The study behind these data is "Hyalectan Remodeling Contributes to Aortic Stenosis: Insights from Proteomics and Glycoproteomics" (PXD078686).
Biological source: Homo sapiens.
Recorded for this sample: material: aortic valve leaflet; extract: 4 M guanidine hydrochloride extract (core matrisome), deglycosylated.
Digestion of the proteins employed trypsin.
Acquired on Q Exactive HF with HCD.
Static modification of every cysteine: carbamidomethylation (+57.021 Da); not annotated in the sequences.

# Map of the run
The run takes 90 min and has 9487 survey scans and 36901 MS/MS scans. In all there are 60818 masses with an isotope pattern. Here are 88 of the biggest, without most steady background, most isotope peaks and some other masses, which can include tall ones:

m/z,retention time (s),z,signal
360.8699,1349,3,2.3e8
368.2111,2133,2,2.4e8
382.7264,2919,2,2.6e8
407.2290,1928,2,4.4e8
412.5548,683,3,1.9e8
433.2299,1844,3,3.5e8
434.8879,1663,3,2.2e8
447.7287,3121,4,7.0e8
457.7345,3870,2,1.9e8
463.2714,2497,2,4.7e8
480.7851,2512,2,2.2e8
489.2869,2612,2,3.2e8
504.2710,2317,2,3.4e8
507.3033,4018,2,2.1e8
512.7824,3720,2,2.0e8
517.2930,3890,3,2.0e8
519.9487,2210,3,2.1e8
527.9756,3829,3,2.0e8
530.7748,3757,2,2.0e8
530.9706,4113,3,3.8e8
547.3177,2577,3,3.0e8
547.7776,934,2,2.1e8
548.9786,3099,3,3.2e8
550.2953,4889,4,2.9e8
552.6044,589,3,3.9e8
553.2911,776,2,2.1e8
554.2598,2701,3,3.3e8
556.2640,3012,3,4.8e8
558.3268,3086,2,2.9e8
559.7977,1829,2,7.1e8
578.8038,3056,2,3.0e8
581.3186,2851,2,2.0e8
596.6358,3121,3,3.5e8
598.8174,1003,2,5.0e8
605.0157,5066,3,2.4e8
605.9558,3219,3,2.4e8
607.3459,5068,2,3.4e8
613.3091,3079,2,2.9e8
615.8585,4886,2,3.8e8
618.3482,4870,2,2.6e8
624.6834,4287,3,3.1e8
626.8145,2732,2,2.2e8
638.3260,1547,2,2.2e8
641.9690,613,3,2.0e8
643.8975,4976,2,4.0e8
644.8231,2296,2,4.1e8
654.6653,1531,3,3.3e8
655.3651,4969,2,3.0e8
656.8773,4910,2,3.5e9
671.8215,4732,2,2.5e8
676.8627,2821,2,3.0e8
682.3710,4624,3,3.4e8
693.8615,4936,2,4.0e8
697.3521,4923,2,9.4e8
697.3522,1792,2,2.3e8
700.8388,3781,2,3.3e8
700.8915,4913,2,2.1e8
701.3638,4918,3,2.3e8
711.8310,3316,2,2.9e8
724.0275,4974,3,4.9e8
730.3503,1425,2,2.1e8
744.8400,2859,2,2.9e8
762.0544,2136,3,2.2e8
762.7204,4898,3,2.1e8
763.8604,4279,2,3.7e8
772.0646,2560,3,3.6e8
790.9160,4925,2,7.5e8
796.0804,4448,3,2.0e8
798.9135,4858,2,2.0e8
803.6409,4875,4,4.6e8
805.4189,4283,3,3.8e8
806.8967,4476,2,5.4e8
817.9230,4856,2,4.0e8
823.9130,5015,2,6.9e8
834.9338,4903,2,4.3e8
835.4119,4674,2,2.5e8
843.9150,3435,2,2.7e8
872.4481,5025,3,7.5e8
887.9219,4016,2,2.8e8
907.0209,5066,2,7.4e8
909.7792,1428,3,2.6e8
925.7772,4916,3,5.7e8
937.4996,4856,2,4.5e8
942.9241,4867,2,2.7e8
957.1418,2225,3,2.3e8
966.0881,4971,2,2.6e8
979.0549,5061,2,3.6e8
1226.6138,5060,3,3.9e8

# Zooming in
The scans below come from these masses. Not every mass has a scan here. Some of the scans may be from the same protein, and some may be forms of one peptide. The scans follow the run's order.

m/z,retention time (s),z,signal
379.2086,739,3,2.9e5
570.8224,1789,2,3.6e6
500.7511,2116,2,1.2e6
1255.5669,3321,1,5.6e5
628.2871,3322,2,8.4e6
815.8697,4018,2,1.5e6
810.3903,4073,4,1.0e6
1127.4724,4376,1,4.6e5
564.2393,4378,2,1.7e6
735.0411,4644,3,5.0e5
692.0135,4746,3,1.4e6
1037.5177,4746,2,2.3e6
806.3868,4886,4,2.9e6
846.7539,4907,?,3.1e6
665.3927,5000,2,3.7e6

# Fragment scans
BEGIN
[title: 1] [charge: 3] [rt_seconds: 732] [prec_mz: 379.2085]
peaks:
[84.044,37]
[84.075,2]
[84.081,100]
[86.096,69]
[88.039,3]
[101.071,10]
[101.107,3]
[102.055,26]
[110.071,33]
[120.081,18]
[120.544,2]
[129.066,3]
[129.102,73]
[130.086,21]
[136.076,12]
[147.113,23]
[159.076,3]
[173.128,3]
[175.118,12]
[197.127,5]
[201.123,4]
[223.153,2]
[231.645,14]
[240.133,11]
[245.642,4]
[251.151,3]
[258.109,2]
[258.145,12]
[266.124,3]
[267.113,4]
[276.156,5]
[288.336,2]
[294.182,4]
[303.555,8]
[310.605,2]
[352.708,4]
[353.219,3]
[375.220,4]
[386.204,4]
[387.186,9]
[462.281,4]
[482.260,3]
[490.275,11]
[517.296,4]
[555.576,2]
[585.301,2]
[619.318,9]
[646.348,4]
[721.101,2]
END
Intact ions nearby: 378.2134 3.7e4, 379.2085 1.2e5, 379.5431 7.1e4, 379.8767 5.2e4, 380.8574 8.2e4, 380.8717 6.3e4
Shortlist:
1. [-17.0265]-QKLHELQEK (high, 99%)
Annotated peaks:
a1	84.044
imm K-NH3	84.081
imm L/I	86.096
imm Q	101.071
imm K	101.107
imm E	102.055
imm H	110.071
y1-H2O	129.102
y1-NH3	130.086
y1	147.113
internal LH-CO	223.153
b2	240.133
b4(2+)	245.642
internal LH	251.151
internal QE	258.109
y2-H2O	258.145
y2	276.156
b3	353.219
y3-H2O	386.204
y3-NH3	387.186
a4	462.281
b4	490.275
y4	517.296
b5	619.318
y5	646.348

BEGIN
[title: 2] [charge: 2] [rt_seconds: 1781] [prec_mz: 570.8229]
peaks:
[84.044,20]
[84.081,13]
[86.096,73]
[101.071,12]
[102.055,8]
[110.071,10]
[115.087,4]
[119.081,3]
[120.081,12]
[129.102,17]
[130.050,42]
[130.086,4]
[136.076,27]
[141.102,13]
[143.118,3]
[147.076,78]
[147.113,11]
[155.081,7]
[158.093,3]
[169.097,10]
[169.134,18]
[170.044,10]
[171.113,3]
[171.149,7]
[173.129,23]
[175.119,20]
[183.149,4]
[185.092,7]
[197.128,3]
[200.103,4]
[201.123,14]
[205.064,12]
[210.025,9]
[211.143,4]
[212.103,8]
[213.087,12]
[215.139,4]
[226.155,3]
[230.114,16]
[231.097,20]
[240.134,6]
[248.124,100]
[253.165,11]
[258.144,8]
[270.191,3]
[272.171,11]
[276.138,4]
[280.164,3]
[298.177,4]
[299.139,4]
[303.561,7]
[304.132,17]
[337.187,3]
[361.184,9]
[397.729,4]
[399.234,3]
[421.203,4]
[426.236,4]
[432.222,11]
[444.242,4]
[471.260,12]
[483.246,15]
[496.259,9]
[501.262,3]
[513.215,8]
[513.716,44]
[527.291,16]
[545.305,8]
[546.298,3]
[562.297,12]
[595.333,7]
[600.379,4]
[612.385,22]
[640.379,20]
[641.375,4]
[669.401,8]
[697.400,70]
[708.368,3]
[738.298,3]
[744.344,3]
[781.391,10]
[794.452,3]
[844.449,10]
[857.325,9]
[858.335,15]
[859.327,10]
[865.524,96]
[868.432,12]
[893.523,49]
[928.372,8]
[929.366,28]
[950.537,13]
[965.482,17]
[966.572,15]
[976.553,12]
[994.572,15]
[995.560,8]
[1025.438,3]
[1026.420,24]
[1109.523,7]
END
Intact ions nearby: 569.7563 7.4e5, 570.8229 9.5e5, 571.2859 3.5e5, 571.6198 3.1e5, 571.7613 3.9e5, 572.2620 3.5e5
Shortlist:
1. LREQLGPVTQ (high, 99%)
Annotated peaks:
imm E-H2O	84.044
imm L/I	86.096
imm Q	101.071
imm E	102.055
y1-NH3	130.050
y1	147.076
y2-H2O	230.114
y2-NH3	231.097
y2	248.124
b2-NH3	253.165
b2	270.191
internal PVT-H2O	280.164
internal PVT	298.177
b7(2+)	397.729
b3	399.234
y4-H2O	426.236
y4	444.242
y5	501.262
b4	527.291
a5	612.385
b5	640.379
a6	669.401
b6	697.400
b7	794.452
a8	865.524
b8	893.523
a9	966.572
b9-H2O	976.553
b9	994.572

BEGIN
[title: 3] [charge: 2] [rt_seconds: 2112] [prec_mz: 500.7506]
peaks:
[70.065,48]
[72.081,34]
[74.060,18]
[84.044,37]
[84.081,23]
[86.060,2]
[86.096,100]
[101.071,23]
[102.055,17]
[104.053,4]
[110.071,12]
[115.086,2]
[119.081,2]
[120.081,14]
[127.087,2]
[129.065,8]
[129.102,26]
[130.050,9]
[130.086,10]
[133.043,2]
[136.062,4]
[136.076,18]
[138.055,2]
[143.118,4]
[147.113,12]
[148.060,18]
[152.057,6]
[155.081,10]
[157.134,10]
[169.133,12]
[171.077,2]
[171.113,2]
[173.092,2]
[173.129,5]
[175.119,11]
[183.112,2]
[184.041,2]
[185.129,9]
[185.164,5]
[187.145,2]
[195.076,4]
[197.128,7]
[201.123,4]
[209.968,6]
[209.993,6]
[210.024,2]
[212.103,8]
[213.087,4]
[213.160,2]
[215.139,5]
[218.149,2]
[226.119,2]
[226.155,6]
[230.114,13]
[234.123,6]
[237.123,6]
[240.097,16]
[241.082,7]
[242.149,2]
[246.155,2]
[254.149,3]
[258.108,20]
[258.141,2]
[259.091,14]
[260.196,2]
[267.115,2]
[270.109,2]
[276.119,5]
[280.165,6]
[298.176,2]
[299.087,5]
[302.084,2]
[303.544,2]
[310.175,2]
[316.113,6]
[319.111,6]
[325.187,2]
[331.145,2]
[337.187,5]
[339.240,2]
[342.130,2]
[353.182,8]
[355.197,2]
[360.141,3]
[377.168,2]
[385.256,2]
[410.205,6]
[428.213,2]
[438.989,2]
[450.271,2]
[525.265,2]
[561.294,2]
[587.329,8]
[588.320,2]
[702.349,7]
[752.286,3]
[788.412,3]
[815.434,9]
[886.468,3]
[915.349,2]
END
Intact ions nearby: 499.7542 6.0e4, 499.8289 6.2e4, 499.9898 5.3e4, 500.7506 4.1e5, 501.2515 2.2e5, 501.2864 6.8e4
Shortlist:
1. EQLGPVTQE (high, 99%)
Annotated peaks:
imm P	70.065
imm V	72.081
imm T	74.060
imm E-H2O	84.044
imm L/I	86.096
imm Q	101.071
a1	102.055
internal GP-CO	127.087
y1-H2O	130.050
internal LG-CO	143.118
y1	148.060
internal GP	155.081
internal PV-CO	169.133
internal LG	171.113
internal VT-CO	173.129
internal VT-H2O	183.112
internal PV	197.128
internal VT	201.123
a2	230.114
b2-H2O	240.097
b2-NH3	241.082
internal QL	242.149
internal GPV	254.149
b2	258.108
y2-NH3	259.091
y2	276.119
internal PVT-H2O	280.165
internal PVT	298.176
b3-H2O	353.182
internal GPVT	355.197
y3-NH3	360.141
y3	377.168
b4-H2O	410.205
b4	428.213
b5	525.265

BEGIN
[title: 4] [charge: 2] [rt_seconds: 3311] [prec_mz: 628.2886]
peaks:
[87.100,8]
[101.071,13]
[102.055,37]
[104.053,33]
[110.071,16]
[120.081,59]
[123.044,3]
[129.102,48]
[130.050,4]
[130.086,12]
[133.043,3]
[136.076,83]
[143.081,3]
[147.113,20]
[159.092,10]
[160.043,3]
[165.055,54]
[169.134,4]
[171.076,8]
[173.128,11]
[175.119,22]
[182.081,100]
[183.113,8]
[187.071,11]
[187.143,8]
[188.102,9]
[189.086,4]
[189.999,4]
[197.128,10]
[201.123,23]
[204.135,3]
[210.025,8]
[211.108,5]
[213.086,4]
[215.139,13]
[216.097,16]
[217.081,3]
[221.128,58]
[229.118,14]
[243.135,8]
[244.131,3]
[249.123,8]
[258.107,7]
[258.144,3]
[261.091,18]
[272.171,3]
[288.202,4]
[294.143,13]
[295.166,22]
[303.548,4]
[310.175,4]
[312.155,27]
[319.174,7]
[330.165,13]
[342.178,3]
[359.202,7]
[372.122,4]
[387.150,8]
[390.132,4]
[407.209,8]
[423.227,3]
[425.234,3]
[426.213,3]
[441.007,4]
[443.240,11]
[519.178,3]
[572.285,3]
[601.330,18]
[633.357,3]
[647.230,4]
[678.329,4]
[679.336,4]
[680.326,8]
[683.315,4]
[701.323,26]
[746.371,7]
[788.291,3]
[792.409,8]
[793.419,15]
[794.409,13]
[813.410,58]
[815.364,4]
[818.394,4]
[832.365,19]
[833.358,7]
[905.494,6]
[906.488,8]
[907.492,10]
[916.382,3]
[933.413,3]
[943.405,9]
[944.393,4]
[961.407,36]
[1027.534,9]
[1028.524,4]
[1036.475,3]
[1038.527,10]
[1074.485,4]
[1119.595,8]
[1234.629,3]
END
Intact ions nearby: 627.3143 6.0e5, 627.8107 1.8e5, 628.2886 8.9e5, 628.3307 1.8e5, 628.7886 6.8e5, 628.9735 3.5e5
Shortlist:
1. KWQEEMELY (high, 99%)
Annotated peaks:
imm Q	101.071
imm E	102.055
imm M	104.053
imm Y	136.076
imm W	159.092
y1	182.081
y2	295.166
internal EEM-H2O	372.122
internal QEE	387.150
internal EEM	390.132
b3-H2O	425.234
b3-NH3	426.213
b3	443.240
internal EEME	519.178
b4	572.285
b5-H2O	683.315
b5	701.323
b6	832.365
a7	933.413
b7-H2O	943.405
b7-NH3	944.393
b7	961.407
b8	1074.485

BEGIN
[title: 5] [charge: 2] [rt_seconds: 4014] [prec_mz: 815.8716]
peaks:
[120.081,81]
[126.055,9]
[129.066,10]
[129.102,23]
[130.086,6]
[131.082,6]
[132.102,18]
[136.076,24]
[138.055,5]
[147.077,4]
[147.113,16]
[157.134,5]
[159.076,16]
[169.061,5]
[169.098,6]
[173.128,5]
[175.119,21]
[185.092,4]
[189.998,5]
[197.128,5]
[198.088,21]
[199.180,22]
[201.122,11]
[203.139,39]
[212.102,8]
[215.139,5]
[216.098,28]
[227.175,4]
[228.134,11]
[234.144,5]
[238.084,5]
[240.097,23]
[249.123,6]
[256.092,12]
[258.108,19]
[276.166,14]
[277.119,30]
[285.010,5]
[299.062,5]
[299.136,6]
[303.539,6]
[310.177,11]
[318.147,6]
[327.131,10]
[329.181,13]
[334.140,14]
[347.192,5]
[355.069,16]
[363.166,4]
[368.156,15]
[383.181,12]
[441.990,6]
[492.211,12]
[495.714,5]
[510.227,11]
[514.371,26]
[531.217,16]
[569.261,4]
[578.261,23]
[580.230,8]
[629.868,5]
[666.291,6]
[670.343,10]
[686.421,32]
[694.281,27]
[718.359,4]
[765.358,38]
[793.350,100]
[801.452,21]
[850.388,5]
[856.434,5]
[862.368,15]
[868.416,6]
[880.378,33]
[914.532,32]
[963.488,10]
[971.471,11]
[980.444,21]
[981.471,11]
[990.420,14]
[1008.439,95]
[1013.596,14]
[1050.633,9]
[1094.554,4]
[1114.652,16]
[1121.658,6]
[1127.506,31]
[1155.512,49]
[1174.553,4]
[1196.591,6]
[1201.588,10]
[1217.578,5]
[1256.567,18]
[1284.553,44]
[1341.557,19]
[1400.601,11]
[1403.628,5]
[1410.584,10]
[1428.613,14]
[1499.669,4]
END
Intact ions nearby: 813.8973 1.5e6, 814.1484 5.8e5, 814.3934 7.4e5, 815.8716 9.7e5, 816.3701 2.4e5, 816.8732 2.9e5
Shortlist:
1. DSGRDYVSQFEGSAL (high, 99%)
Annotated peaks:
imm F	120.081
internal SA-CO	131.082
y1	132.102
imm Y	136.076
internal SA	159.076
internal SQ-H2O	198.088
y2	203.139
internal SQ	216.098
internal FE-CO	249.123
internal FE	277.119
y4-H2O	329.181
internal FEG	334.140
y4	347.192
internal SQF	363.166
internal SQFE	492.211
b9-H2O(2+)	495.714
b5	531.217
b10-H2O(2+)	569.261
b10(2+)	578.261
a6	666.291
b6	694.281
a7	765.358
b7	793.350
b8-H2O	862.368
b8	880.378
a9	980.444
b9-H2O	990.420
b9	1008.439
b10	1155.512
b11	1284.553
b12	1341.557
b13-H2O	1410.584
b13	1428.613

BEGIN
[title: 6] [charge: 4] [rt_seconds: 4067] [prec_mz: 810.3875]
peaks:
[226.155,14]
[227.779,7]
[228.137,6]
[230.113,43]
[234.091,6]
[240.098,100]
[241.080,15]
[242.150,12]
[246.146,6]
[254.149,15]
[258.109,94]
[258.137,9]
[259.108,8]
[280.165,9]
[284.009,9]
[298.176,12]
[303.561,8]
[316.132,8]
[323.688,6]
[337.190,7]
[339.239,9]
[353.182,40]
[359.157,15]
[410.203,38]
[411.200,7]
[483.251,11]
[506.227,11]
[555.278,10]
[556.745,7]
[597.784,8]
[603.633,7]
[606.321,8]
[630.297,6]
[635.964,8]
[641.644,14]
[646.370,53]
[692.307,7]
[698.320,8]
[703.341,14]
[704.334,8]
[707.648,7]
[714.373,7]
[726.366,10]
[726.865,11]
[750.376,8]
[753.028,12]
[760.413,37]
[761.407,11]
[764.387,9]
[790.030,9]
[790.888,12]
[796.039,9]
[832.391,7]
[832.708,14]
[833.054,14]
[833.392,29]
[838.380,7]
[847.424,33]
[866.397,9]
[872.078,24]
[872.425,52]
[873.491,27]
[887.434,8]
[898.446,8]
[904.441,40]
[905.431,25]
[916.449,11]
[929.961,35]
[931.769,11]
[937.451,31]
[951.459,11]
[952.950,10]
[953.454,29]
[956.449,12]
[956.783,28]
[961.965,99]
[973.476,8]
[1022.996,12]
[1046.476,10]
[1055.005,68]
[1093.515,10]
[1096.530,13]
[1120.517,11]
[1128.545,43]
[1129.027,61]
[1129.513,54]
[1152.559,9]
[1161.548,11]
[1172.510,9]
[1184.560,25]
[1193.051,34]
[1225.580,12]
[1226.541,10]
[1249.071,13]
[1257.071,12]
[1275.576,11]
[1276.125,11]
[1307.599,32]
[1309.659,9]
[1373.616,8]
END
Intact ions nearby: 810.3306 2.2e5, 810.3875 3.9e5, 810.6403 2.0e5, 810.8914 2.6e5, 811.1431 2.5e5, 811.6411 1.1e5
Shortlist:
1. EQLGPVTQEFWDNLEKETEGLRQEM[+15.9949]SK with an M+1 precursor (fairly high, 85%)
Annotated peaks:
a2	230.113
b2-H2O	240.098
b2-NH3	241.080
internal QL	242.150
internal GPV	254.149
b2	258.109
internal PVT-H2O	280.165
internal PVT	298.176
b3-H2O	353.182
internal TQE	359.157
b4-H2O	410.203
internal TQEF	506.227
internal PVTQE	555.278
y10(2+)	597.784
b6-H2O	606.321
y16(3+)	641.644
y12(2+)	726.366
y12(2+) 13C	726.865
y13(2+)	790.888
y20(3+)	838.380
y14(2+)	847.424
y21(3+)	872.078
y15(2+)	904.441
y16-CH4SO(2+)	929.961
y23(3+)	937.451
y16-H2O(2+)	952.950
y16-NH3(2+)	953.454
y24(3+)	956.449
y24(3+) 13C	956.783
y16(2+)	961.965
y17-CH4SO(2+)	1022.996
y17-NH3(2+)	1046.476
y17(2+)	1055.005
y9	1093.515
y18-CH4SO(2+)	1096.530
y18(2+)	1128.545
b19-NH3(2+)	1129.027
y19-NH3(2+)	1184.560
y19(2+)	1193.051
y20(2+)	1257.071
y21(2+)	1307.599

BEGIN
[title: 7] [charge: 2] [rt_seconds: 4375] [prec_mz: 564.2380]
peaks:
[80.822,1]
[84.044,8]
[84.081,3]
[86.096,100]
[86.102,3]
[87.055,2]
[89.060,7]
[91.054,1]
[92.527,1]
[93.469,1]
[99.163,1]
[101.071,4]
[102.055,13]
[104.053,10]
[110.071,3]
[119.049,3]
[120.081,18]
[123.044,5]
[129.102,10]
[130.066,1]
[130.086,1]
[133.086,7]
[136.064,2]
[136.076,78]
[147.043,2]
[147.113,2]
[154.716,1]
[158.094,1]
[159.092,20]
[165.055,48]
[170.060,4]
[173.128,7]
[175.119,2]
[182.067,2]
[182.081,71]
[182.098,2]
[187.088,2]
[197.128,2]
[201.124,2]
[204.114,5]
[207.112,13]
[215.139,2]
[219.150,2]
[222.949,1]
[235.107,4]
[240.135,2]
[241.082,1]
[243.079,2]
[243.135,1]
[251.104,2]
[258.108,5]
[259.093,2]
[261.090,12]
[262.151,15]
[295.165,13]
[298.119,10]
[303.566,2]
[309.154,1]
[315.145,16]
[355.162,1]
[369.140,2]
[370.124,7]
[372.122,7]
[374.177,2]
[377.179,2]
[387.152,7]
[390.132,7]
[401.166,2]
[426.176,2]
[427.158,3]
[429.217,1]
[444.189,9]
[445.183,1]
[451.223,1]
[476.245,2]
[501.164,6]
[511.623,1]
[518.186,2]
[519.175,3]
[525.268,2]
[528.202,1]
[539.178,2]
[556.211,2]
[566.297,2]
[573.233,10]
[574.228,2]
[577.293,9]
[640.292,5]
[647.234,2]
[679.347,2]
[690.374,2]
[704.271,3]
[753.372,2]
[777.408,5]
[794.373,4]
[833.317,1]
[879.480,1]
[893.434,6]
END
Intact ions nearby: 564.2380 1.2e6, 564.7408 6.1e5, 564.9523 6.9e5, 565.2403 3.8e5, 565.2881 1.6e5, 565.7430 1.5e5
Relative to scan 4, the neutral mass is about 128.10 Da lighter. The peaks in common include scan 4's y1 and y2. Moved by the same mass: scan 4's b3 to 315.145 (b2 here), b4 to 444.189 (b3 here), b5 to 573.233 (b4 here), b6 to 704.271 (b5 here), b7 to 833.317 (b6 here).
Shortlist:
1. WQEEMELY (high, 99%)
Annotated peaks:
imm E-H2O	84.044
imm L/I	86.096
imm Q	101.071
imm E	102.055
imm M	104.053
imm Y	136.076
imm W	159.092
y1	182.081
internal EL-CO	215.139
internal EE-H2O	241.082
internal EM-H2O	243.079
internal EL	243.135
internal QE	258.108
internal EE	259.093
internal EM	261.090
y2	295.165
b2-NH3	298.119
b2	315.145
internal QEE-H2O	369.140
internal EEM-H2O	372.122
internal MEL	374.177
internal QEE	387.152
internal EEM	390.132
b3-H2O	426.176
b3-NH3	427.158
b3	444.189
internal EEME	519.175
b4	573.233
b5	704.271
b6	833.317

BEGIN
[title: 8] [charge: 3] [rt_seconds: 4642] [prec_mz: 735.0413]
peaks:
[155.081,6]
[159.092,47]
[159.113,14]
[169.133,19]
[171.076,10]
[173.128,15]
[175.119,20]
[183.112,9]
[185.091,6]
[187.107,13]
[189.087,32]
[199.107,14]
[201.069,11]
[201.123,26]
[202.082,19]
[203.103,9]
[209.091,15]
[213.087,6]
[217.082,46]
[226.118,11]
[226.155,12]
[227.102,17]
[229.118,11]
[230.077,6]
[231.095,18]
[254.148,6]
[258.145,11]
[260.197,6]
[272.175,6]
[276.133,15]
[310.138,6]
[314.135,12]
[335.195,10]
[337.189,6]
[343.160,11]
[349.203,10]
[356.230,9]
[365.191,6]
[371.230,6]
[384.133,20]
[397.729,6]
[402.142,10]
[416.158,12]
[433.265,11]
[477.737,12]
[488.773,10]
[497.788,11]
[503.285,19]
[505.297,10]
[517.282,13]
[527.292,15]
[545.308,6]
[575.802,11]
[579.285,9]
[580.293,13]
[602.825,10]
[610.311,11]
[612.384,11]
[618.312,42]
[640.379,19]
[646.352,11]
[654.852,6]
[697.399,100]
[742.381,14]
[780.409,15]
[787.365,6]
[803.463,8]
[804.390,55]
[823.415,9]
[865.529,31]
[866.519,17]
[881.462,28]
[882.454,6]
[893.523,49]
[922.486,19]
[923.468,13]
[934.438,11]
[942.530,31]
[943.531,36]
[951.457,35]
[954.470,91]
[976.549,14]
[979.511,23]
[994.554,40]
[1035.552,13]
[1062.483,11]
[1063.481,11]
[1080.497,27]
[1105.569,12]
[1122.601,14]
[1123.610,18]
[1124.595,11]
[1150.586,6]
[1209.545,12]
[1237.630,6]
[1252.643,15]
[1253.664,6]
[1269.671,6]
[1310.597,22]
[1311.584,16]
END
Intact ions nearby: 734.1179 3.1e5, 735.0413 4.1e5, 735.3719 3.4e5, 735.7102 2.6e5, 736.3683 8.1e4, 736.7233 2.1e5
Compared with scan 2, this peptide measures about 1062.47 Da heavier. The peaks in common include that scan's b4, b5, b6, b7(2+), b8 and b9. Shifted by that mass: scan 2's y1 to 1209.545 (y9 here), y2 to 1310.597 (y10 here).
Shortlist:
1. LREQLGPVTQ[+0.9840]EFWDNLEK (high, 99%)
Annotated peaks:
imm W	159.092
internal GPV	254.148
y2-H2O	258.145
internal DNL	343.160
b6(2+)	349.203
y3-H2O	371.230
b7(2+)	397.729
internal WDN	416.158
b9-H2O(2+)	488.773
b9(2+)	497.788
y4	503.285
b4	527.292
a5	612.384
y5	618.312
b5	640.379
b6	697.399
y6-NH3	787.365
y6	804.390
a8	865.529
b8	893.523
y7-NH3	934.438
y7	951.457
b9-H2O	976.549
b9	994.554
y8-H2O	1062.483
y8-NH3	1063.481
y8	1080.497
b10	1123.610
y9	1209.545
b11	1252.643
y10	1310.597

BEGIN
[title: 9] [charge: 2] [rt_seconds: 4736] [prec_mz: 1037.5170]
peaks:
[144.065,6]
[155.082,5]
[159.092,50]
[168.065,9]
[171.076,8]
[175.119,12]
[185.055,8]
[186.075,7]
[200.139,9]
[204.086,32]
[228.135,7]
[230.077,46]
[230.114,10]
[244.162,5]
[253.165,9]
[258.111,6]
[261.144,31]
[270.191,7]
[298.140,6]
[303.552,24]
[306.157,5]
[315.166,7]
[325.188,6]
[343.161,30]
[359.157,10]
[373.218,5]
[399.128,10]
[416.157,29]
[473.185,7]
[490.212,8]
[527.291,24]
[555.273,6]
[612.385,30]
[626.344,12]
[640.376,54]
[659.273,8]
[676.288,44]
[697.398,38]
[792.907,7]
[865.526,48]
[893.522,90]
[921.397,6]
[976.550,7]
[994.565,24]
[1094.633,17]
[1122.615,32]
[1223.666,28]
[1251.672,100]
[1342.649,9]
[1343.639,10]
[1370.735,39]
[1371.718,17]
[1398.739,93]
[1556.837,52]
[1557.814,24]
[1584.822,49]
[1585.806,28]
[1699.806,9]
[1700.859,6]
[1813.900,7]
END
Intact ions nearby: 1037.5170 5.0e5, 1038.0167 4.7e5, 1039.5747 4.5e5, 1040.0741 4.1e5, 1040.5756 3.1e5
Compared with scan 2, the neutral mass is about 933.39 Da heavier. The peaks in common include scan 2's b2, b4, b5, b6, b8 and b9.
Shortlist:
1. LREQLGPVTQEFWDNLE (high, 99%)
Annotated peaks:
internal GP	155.082
imm W	159.092
internal NL-CO	200.139
internal NL	228.135
internal DN	230.077
internal TQ	230.114
b2-NH3	253.165
y2	261.144
b2	270.191
internal DNL	343.161
internal TQE	359.157
internal WDN	416.157
y4-NH3	473.185
y4	490.212
b4	527.291
internal PVTQE	555.273
a5	612.385
b11(2+)	626.344
b5	640.376
y5-NH3	659.273
y5	676.288
b6	697.398
b13(2+)	792.907
a8	865.526
b8	893.522
b9-H2O	976.550
b9	994.565
a10	1094.633
b10	1122.615
a11	1223.666
b11	1251.672
a12	1370.735
b12	1398.739
b13	1584.822
b15	1813.900

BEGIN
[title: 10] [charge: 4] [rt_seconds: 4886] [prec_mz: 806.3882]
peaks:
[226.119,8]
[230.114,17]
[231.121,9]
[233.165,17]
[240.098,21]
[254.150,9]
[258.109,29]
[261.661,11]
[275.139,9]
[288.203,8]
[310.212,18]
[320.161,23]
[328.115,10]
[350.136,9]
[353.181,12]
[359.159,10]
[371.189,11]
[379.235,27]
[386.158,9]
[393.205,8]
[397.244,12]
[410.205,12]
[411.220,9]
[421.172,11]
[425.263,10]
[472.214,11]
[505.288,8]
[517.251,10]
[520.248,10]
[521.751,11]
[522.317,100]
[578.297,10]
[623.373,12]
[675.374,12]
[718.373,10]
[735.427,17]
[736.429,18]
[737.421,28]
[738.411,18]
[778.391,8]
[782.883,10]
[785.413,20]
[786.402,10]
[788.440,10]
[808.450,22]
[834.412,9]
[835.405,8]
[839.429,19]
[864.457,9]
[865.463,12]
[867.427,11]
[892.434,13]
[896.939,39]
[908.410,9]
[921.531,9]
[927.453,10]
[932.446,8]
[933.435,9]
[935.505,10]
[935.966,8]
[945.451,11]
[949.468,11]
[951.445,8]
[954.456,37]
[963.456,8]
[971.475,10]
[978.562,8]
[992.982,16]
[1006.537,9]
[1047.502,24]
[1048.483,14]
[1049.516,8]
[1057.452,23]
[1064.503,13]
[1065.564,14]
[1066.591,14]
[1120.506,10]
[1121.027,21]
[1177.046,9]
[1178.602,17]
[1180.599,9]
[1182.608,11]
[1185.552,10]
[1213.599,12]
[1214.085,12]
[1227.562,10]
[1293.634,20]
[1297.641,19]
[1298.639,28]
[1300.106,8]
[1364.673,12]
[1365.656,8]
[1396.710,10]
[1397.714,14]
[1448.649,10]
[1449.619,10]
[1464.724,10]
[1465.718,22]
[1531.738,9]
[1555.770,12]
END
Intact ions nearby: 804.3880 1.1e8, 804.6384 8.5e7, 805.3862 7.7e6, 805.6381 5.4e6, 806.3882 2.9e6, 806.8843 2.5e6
Shortlist:
1. EQLGPVTQEFWDN[+0.9840]LEKETEGLRQEMSK (high, 99%)
Annotated peaks:
a2	230.114
b2-H2O	240.098
internal GPV	254.150
b2	258.109
b3-H2O	353.181
internal TQE	359.159
b3	371.189
b4-H2O	410.205
y12(2+)	718.373
y6	778.391
y13(2+)	782.883
y14(2+)	839.429
y15(2+)	896.939
y23(3+)	932.446
y16-H2O(2+)	945.451
b16-H2O(2+)	949.468
y24(3+)	951.445
y16(2+)	954.456
y17(2+)	1047.502
b18-H2O(2+)	1064.503
y18(2+)	1121.027
y19-NH3(2+)	1177.046
y10	1178.602
y19(2+)	1185.552
b21-H2O(2+)	1214.085
b11-H2O	1297.641
b11-H2O 13C	1298.639
y21(2+)	1300.106

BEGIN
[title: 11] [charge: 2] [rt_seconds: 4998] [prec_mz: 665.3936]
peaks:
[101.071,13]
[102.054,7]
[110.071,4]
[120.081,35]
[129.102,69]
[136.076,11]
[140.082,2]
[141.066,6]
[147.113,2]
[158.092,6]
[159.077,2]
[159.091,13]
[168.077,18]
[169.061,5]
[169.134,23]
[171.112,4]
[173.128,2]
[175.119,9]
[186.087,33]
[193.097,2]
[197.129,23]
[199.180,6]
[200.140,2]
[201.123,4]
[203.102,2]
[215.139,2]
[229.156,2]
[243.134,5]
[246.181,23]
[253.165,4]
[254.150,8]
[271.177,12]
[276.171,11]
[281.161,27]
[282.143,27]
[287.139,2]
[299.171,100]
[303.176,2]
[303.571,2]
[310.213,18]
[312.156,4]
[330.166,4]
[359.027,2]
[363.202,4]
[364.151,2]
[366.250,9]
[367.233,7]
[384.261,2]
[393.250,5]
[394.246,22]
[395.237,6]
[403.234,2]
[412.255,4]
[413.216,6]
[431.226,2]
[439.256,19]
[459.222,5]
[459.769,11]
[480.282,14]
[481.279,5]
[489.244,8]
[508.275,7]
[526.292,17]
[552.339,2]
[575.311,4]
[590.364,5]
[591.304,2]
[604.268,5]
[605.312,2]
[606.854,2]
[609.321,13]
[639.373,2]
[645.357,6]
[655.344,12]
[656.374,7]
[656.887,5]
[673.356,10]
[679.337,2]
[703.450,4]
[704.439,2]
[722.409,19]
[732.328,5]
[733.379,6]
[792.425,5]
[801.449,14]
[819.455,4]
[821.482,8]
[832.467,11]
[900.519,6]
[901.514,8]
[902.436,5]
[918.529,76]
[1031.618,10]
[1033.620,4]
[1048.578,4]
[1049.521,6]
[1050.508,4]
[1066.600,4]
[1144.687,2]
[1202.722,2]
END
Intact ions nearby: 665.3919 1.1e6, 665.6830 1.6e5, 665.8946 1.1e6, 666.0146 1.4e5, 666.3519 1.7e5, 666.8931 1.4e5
Shortlist:
1. QGLLPVLESFKV (high, 99%)
Annotated peaks:
a1	101.071
imm E	102.054
imm F	120.081
a2	158.092
b2-H2O	168.077
b2-NH3	169.061
internal PV-CO	169.134
internal GL	171.112
b2	186.087
internal PV	197.129
internal LE-CO	215.139
y2-NH3	229.156
internal LE	243.134
y2	246.181
a3	271.177
internal FK	276.171
b3-H2O	281.161
b3-NH3	282.143
b3	299.171
internal LPV	310.213
internal LES-H2O	312.156
internal LES	330.166
internal SFK	363.202
internal ESF	364.151
a4	384.261
y3	393.250
b4-H2O	394.246
b4	412.255
internal PVLE	439.256
y8(2+)	459.769
y4	480.282
b6-H2O	590.364
b11(2+)	606.854
y5	609.321
internal PVLESF	673.356
b7-H2O	703.450
b7-NH3	704.439
y6	722.409
y7	821.482
y8-H2O	900.519
y8	918.529
y9	1031.618
b10-H2O	1066.600

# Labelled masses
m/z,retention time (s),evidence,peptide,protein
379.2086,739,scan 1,[-17.0265]-QKLHELQEK,APOA1
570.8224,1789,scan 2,LREQLGPVTQ,APOA1
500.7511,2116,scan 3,EQLGPVTQE,APOA1
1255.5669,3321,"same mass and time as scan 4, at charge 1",KWQEEMELY,APOA1
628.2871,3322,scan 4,KWQEEMELY,APOA1
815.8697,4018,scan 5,DSGRDYVSQFEGSAL,APOA1
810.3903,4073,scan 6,EQLGPVTQEFWDNLEKETEGLRQEM[+15.9949]SK with an M+1 precursor,APOA1
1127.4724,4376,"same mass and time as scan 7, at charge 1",WQEEMELY,APOA1
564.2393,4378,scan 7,WQEEMELY,APOA1
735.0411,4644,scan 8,LREQLGPVTQ[+0.9840]EFWDNLEK,APOA1
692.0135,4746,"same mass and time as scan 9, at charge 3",LREQLGPVTQEFWDNLE,APOA1
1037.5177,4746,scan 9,LREQLGPVTQEFWDNLE,APOA1
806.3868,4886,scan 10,EQLGPVTQEFWDN[+0.9840]LEKETEGLRQEMSK,APOA1
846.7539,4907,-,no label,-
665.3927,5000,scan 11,QGLLPVLESFKV,APOA1

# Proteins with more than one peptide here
- Scans 1, 2, 3, 4, 5, 6, 7, 8, 9, 10 and 11: 10 peptides of Apolipoprotein A-I (APOA1, P02647). These scans cover residues 48-62, 84-112, 131-139, 156-164 and 240-251 of its 267 residues.